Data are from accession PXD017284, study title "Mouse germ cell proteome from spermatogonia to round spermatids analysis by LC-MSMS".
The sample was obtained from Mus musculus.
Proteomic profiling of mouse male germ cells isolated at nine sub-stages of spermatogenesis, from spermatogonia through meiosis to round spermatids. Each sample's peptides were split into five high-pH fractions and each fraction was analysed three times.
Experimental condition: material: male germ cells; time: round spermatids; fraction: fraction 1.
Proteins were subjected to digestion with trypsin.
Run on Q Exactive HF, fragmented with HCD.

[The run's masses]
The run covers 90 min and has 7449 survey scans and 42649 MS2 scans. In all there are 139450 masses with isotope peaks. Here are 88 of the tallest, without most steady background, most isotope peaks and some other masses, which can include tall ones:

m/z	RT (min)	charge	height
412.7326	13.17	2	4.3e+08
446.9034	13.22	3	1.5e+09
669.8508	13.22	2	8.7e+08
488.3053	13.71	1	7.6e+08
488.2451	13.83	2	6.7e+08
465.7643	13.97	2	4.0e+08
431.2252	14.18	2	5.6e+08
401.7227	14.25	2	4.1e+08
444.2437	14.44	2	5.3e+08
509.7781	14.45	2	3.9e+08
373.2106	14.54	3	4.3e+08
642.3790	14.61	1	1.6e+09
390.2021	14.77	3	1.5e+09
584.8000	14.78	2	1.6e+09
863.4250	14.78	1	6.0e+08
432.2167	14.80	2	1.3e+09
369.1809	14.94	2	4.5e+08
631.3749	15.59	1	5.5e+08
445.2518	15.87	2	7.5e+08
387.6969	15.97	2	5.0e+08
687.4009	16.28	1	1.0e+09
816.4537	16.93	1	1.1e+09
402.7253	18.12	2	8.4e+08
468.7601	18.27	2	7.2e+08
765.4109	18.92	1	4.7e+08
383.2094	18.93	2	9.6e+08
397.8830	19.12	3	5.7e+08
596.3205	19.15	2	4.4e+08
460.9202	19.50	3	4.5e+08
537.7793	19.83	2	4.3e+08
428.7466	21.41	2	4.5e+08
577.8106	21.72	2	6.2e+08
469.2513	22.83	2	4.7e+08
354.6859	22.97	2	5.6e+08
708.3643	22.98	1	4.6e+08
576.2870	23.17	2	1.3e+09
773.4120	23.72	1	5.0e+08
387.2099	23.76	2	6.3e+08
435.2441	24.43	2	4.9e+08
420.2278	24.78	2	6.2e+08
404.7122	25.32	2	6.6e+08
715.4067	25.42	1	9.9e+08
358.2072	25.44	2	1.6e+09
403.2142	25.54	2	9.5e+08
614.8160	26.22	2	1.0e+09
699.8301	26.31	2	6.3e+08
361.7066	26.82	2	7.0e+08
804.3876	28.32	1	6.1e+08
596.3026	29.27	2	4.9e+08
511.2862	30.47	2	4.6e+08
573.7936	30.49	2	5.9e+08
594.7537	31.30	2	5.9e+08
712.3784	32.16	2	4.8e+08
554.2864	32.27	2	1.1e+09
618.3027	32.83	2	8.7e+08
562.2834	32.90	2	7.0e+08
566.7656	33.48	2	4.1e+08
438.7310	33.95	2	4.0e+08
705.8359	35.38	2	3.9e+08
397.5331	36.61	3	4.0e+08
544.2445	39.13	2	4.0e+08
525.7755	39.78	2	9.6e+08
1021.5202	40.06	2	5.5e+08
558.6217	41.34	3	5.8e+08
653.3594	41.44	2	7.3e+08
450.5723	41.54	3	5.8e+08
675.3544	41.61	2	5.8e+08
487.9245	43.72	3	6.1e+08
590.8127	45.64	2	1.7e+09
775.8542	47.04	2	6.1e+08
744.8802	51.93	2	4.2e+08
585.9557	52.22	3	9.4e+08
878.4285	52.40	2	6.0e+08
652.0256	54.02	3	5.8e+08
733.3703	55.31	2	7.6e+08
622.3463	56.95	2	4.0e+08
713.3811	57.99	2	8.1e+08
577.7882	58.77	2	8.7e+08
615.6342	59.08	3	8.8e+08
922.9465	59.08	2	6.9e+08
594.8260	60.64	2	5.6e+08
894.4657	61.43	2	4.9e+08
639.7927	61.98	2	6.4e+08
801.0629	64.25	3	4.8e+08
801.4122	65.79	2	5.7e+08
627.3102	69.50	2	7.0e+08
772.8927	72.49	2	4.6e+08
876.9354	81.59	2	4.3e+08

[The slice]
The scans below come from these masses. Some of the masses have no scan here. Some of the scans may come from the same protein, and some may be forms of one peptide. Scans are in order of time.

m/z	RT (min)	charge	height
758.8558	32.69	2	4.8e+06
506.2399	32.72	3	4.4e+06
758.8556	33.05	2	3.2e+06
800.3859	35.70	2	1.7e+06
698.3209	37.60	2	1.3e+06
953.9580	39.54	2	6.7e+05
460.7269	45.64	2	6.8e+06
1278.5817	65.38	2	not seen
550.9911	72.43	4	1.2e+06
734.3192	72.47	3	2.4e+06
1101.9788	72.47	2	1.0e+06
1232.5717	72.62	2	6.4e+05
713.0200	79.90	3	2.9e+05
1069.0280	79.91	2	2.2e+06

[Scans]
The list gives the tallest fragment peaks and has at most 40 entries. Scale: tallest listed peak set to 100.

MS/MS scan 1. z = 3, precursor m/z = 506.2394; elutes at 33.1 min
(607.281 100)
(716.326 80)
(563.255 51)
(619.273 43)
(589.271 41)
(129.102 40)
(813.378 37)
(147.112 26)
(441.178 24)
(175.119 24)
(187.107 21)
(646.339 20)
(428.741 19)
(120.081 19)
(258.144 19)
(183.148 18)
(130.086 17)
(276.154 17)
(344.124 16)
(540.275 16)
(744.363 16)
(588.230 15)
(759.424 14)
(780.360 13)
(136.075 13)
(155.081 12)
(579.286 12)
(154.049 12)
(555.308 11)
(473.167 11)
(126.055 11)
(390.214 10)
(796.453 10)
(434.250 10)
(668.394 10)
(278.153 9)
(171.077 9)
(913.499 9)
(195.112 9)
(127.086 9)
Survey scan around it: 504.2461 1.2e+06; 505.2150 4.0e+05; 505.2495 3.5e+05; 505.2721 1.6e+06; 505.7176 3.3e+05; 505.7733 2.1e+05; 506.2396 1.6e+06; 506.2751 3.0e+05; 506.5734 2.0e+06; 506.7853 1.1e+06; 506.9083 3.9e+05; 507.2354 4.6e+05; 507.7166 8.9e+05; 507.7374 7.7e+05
Peak annotations: 120.08 = imm(F), 129.10 = y1-H2O, 130.09 = y1-NH3, 147.11 = y1, 195.11 = int. PP, 258.14 = y2-H2O, 276.15 = y2, 344.12 = int. PMD, 441.18 = int. PPMD, 473.17 = int. PMDE, 579.29 = a5, 589.27 = b5-H2O, 607.28 = b5, 619.27 = y5, 716.33 = y6, 813.38 = y7
What it could be:
  RSFDTPPPPMDEK (0.99)
Source protein: Phosphoglycerate mutase 2 (Pgam2, O70250)

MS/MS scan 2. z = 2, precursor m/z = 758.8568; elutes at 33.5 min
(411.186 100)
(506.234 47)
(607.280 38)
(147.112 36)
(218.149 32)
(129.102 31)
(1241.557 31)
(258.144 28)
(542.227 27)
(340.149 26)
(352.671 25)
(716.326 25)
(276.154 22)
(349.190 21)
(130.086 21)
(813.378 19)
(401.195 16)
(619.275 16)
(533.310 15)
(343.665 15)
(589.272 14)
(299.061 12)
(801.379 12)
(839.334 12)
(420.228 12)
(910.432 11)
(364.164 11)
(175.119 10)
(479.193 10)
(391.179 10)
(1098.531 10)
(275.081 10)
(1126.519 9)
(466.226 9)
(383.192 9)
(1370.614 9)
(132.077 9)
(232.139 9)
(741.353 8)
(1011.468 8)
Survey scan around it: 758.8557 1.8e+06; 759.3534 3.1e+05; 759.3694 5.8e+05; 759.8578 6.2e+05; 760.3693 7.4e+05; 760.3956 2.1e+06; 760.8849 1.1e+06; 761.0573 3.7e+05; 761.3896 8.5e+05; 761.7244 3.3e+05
Same neutral mass as scan 1, in a different charge state and at about the same time. Recurring here: that scan's b5, y1, y2, y5, y6 and y7.
Peak annotations: 129.10 = y1-H2O, 130.09 = y1-NH3, 147.11 = y1, 258.14 = y2-H2O, 276.15 = y2, 343.67 = b6-H2O++, 352.67 = b6++, 391.18 = y3, 401.20 = b7++, 411.19 = int. DTPP, 506.23 = b4, 589.27 = b5-H2O, 607.28 = b5, 619.28 = y5, 716.33 = y6, 801.38 = b7, 813.38 = y7, 910.43 = y8, 1011.47 = y9, 1098.53 = a10, 1126.52 = b10, 1241.56 = b11, 1370.61 = b12
What it could be:
  RSFDTPPPPMDEK (0.99)
Source protein: Phosphoglycerate mutase 2 (Pgam2, O70250)

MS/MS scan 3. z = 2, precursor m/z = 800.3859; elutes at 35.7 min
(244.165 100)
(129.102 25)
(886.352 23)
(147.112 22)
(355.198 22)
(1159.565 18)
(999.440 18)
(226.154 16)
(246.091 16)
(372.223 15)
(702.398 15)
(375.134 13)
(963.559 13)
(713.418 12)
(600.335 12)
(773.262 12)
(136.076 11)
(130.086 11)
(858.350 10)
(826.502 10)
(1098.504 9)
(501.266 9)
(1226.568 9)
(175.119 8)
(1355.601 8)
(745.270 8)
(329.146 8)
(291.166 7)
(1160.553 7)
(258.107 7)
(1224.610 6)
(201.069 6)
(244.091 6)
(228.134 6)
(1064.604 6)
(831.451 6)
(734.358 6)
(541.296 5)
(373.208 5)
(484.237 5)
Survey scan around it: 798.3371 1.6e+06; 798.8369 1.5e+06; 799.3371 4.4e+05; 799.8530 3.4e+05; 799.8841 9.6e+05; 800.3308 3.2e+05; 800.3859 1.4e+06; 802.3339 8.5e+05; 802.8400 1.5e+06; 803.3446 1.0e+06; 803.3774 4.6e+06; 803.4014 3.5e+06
Peak annotations: 129.10 = y1-H2O, 130.09 = y1-NH3, 147.11 = y1, 226.15 = y2-H2O, 228.13 = int. VQ, 244.09 = int. NE, 244.17 = y2, 246.09 = b2, 258.11 = int. QE, 355.20 = y3-H2O, 373.21 = y3, 375.13 = b3, 484.24 = y4-NH3, 501.27 = y4, 600.34 = y5, 713.42 = y6, 734.36 = y12++, 745.27 = a6, 773.26 = b6, 826.50 = y7, 886.35 = b7, 963.56 = y8, 999.44 = b8, 1064.60 = y9, 1098.50 = b9, 1226.57 = b10, 1355.60 = b11
What it could be:
  MNEC[+57.0215]THLIVQEPK via the M+1 peak (0.99)
Source protein: DNA topoisomerase 2-binding protein 1 (Topbp1, Q6ZQF0)

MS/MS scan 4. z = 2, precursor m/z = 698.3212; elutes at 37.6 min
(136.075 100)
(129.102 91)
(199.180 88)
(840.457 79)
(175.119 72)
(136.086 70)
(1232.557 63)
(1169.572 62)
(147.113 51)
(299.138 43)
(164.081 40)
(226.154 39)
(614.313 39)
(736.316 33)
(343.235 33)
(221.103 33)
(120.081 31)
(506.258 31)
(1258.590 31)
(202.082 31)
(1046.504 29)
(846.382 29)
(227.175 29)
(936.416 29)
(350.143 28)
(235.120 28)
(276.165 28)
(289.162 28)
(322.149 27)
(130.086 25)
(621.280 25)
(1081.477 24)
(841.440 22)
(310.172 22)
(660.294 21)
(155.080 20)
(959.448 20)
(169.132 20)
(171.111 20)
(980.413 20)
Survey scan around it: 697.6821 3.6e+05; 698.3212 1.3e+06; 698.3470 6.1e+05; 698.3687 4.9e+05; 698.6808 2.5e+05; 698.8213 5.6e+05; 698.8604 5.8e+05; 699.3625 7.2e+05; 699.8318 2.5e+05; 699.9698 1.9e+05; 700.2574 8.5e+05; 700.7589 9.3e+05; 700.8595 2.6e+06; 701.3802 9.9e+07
Peak annotations: 136.09 = a1, 164.08 = b1, 175.12 = y1, 221.10 = b2, 289.16 = y2, 322.15 = a3, 350.14 = b3, 660.29 = y5, 846.38 = y6, 1046.50 = y8, 1232.56 = y10
What it could be:
  [+26.0157]-HGESLWNQENR (0.80)
Source protein: Phosphoglycerate mutase 2 (Pgam2, O70250), if the peptide is right

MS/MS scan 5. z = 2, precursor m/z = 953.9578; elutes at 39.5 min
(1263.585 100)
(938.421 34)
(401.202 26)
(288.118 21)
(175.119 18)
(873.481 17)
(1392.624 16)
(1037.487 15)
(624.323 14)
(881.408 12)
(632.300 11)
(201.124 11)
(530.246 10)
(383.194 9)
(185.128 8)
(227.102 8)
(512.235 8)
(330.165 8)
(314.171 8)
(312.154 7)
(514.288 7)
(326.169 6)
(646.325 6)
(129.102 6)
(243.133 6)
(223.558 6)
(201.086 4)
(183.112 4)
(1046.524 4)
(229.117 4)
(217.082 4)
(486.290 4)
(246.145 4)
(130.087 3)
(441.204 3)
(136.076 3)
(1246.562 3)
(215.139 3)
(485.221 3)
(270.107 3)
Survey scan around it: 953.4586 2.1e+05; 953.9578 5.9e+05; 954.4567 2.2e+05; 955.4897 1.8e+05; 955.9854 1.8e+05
Peak annotations: 175.12 = y1, 183.11 = b2-H2O, 185.13 = int. AL, 201.09 = int. EA, 201.12 = b2, 215.14 = int. LE-CO, 217.08 = int. SE, 227.10 = int. EP, 229.12 = int. EV, 243.13 = int. LE, 270.11 = int. SEA-H2O, 288.12 = int. SEA, 312.15 = b3-H2O, 314.17 = int. EAL, 326.17 = int. PEV, 330.17 = b3, 383.19 = b4-H2O, 401.20 = b4, 486.29 = a5, 514.29 = b5, 624.32 = y6, 632.30 = y12++, 881.41 = y8, 938.42 = y9, 1037.49 = y10, 1246.56 = y12-NH3, 1263.59 = y12, 1392.62 = y13
What it could be:
  LSEALEPEVGPC[+57.0215]PGSAHR via the M+1 peak (0.99)
Source protein: DNA topoisomerase 2-binding protein 1 (Topbp1, Q6ZQF0)

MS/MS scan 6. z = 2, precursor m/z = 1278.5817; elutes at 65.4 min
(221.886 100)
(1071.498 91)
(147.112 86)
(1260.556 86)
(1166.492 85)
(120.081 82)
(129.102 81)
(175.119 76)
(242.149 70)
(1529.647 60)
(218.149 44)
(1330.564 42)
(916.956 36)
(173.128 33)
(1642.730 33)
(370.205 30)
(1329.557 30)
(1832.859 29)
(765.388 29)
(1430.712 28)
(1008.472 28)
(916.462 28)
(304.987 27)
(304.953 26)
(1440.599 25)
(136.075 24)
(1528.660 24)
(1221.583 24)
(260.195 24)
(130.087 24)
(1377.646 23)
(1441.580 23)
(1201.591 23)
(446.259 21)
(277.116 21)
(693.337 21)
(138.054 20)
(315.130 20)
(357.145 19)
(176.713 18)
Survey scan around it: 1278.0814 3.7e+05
Peak annotations: 129.10 = y1-H2O, 130.09 = y1-NH3, 136.08 = imm(Y), 147.11 = y1, 218.15 = y2, 242.15 = b2, 315.13 = int. QAD, 370.21 = b3, 446.26 = y4, 1166.49 = y11, 1329.56 = y12, 1330.56 = y12 iso1, 1440.60 = y13-NH3, 1528.66 = y14
What it could be:
  LQQADEDLLAQYGNDDSTMVEAK via the M+2 peak (0.85)
Source protein: DNA topoisomerase 2-binding protein 1 (Topbp1, Q6ZQF0)

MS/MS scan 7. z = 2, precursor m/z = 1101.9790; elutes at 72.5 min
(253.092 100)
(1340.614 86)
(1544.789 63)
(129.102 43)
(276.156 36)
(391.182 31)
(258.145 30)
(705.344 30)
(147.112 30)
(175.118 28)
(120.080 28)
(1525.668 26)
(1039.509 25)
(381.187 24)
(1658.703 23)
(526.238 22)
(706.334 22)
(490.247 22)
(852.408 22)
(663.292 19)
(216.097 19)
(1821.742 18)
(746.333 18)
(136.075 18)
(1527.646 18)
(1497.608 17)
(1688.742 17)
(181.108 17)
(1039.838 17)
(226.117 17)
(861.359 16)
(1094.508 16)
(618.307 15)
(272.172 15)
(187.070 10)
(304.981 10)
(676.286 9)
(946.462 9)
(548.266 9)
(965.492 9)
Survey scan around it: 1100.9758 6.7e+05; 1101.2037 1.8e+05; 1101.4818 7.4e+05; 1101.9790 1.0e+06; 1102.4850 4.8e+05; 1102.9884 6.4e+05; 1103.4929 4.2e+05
Peak annotations: 120.08 = imm(F), 129.10 = y1-H2O, 136.08 = imm(Y), 147.11 = y1, 187.07 = int. AD, 216.10 = int. SQ, 253.09 = b2, 258.15 = y2-H2O, 276.16 = y2, 381.19 = b3, 391.18 = y3, 490.25 = y4, 526.24 = b4-H2O, 618.31 = y5, 705.34 = y6, 746.33 = b6, 852.41 = y7, 861.36 = b7, 965.49 = y8, 1340.61 = y11
What it could be:
  HDKYMADMDELFSQVDEK via the M+2 peak (0.99)
Source protein: E3 ubiquitin-protein ligase CHIP (Stub1, Q9WUD1)

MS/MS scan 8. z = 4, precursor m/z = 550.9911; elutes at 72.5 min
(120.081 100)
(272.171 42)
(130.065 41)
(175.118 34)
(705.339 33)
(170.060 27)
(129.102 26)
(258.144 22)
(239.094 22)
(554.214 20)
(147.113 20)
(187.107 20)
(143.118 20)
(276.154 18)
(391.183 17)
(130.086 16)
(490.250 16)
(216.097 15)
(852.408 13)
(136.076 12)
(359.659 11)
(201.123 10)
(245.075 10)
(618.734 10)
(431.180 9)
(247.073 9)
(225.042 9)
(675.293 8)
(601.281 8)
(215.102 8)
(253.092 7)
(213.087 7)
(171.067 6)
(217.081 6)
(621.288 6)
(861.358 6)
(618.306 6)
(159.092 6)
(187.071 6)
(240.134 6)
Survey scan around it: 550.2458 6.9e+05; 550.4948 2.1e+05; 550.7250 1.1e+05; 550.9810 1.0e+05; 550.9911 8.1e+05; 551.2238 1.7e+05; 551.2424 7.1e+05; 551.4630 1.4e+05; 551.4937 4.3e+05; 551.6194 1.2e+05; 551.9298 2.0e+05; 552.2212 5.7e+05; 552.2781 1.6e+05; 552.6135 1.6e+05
Peak annotations: 120.08 = imm(F), 129.10 = y1-H2O, 130.09 = y1-NH3, 136.08 = imm(Y), 147.11 = y1, 187.07 = int. AD, 187.11 = int. VD-CO, 215.10 = int. VD, 216.10 = int. SQ, 217.08 = int. DE-CO, 245.08 = int. DE, 247.07 = int. DM, 253.09 = b2, 258.14 = y2-H2O, 276.15 = y2, 391.18 = y3, 431.18 = b7++, 490.25 = y4, 554.21 = b9++, 601.28 = y5-NH3, 618.31 = y5, 618.73 = b10++, 675.29 = b5, 705.34 = y6, 852.41 = y7, 861.36 = b7
What it could be:
  HDKYMADMDELFSQVDEK (0.99)
Source protein: E3 ubiquitin-protein ligase CHIP (Stub1, Q9WUD1)

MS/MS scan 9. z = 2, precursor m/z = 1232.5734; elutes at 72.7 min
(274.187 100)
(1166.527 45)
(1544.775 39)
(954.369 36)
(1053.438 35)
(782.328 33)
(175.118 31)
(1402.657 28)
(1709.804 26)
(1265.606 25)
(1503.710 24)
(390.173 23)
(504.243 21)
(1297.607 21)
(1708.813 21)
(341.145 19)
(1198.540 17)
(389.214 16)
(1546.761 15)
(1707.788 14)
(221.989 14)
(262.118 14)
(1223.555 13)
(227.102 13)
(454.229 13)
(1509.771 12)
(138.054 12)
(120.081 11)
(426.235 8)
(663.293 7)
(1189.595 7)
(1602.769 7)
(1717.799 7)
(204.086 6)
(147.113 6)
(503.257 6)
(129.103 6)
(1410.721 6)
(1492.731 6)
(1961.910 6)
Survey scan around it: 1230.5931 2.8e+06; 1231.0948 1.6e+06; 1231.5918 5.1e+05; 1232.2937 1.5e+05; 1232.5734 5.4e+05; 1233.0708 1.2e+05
Peak annotations: 120.08 = imm(F), 175.12 = y1, 262.12 = b2, 274.19 = y2, 389.21 = y3, 390.17 = b3, 503.26 = b4, 504.24 = y4, 782.33 = y6, 954.37 = y8, 1053.44 = y9, 1166.53 = y10, 1198.54 = b10, 1223.56 = p-NH3++, 1265.61 = y11, 1297.61 = b11, 1402.66 = y12, 1410.72 = b12, 1492.73 = b13-NH3, 1503.71 = y13, 1509.77 = b13, 1602.77 = y14, 1717.80 = y15
What it could be:
  FNQLNEDVTHVIVGDYDDDVR via the M+1 peak (0.99)
Source protein: DNA topoisomerase 2-binding protein 1 (Topbp1, Q6ZQF0)

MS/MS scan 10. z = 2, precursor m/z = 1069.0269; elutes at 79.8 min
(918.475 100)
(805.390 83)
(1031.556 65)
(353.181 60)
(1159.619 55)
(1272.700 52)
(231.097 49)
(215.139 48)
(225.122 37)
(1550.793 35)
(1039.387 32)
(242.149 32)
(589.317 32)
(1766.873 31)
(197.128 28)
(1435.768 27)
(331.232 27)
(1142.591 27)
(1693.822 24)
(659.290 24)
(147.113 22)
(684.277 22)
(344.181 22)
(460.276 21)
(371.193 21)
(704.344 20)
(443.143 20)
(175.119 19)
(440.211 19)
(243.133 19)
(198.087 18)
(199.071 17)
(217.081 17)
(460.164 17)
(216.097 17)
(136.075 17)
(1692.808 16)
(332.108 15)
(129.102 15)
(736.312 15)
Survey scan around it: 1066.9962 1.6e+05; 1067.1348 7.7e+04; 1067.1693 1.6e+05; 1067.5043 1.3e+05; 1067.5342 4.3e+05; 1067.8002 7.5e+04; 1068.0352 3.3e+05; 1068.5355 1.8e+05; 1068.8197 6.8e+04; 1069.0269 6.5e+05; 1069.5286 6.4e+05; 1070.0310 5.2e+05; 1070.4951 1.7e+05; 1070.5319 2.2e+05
Peak annotations: 129.10 = y1-H2O, 136.08 = imm(Y), 147.11 = y1, 198.09 = int. QS-H2O, 199.07 = int. SE-H2O, 215.14 = a2, 216.10 = int. QS, 217.08 = int. SE, 225.12 = b2-H2O, 242.15 = int. LQ, 243.13 = b2, 331.23 = y3, 332.11 = int. SED, 353.18 = b3-H2O, 371.19 = b3, 440.21 = b4-H2O, 460.16 = int. QSED, 460.28 = y4, 589.32 = y5, 684.28 = b6-H2O, 704.34 = y6, 805.39 = y7, 918.48 = y8, 1031.56 = y9, 1142.59 = y10-NH3, 1159.62 = y10, 1272.70 = y11, 1435.77 = y12, 1550.79 = y13, 1766.87 = y15
What it could be:
  ELQSEDYLQIITDEEALK (0.99)
Source protein: DNA topoisomerase 2-binding protein 1 (Topbp1, Q6ZQF0)

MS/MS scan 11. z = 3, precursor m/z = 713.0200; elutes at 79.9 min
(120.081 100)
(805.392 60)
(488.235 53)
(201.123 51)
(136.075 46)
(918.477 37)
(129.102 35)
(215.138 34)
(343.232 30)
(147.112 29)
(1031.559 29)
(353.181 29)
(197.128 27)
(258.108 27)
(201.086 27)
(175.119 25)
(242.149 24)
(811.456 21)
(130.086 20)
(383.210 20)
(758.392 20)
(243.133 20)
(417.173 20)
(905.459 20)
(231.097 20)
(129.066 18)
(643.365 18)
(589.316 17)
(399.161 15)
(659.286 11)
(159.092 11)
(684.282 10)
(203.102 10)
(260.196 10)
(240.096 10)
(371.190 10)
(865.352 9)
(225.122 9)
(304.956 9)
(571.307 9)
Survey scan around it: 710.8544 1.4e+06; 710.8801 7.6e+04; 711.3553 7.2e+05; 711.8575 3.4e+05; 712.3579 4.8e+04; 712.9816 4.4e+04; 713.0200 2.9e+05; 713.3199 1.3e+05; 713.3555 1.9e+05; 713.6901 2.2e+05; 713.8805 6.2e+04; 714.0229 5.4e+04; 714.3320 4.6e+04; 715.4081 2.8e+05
The same neutral mass as scan 10, in a different charge state and at about the same time. The peaks in common include that scan's b2, b3, y1, y5, y7, y8 and y9.
Peak annotations: 129.10 = y1-H2O, 130.09 = y1-NH3, 136.08 = imm(Y), 147.11 = y1, 215.14 = a2, 225.12 = b2-H2O, 243.13 = b2, 260.20 = y2, 353.18 = b3-H2O, 371.19 = b3, 571.31 = y5-H2O, 589.32 = y5, 684.28 = b6-H2O, 805.39 = y7, 865.35 = b7, 918.48 = y8, 1031.56 = y9
What it could be:
  ELQSEDYLQIITDEEALK (0.99)
Source protein: DNA topoisomerase 2-binding protein 1 (Topbp1, Q6ZQF0)

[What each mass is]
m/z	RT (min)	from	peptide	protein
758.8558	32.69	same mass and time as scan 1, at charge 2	RSFDTPPPPMDEK	Pgam2
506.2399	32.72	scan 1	RSFDTPPPPMDEK	Pgam2
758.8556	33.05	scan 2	RSFDTPPPPMDEK	Pgam2
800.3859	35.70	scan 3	MNEC[+57.0215]THLIVQEPK via the M+1 peak	Topbp1
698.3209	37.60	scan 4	[+26.0157]-HGESLWNQENR (uncertain)	Pgam2, if the peptide is right
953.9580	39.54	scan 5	LSEALEPEVGPC[+57.0215]PGSAHR via the M+1 peak	Topbp1
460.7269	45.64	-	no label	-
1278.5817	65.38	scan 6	LQQADEDLLAQYGNDDSTMVEAK via the M+2 peak	Topbp1
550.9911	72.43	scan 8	HDKYMADMDELFSQVDEK	Stub1
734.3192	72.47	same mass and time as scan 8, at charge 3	HDKYMADMDELFSQVDEK	Stub1
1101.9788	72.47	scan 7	HDKYMADMDELFSQVDEK via the M+2 peak	Stub1
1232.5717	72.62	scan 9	FNQLNEDVTHVIVGDYDDDVR via the M+1 peak	Topbp1
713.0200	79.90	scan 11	ELQSEDYLQIITDEEALK	Topbp1
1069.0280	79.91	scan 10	ELQSEDYLQIITDEEALK	Topbp1

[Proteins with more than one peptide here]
- Scans 3, 5, 6, 9, 10 and 11: 5 peptides of DNA topoisomerase 2-binding protein 1 (Topbp1, Q6ZQF0). These scans cover residues 32-49, 235-247, 388-408 and 481-521 of its 1515 residues.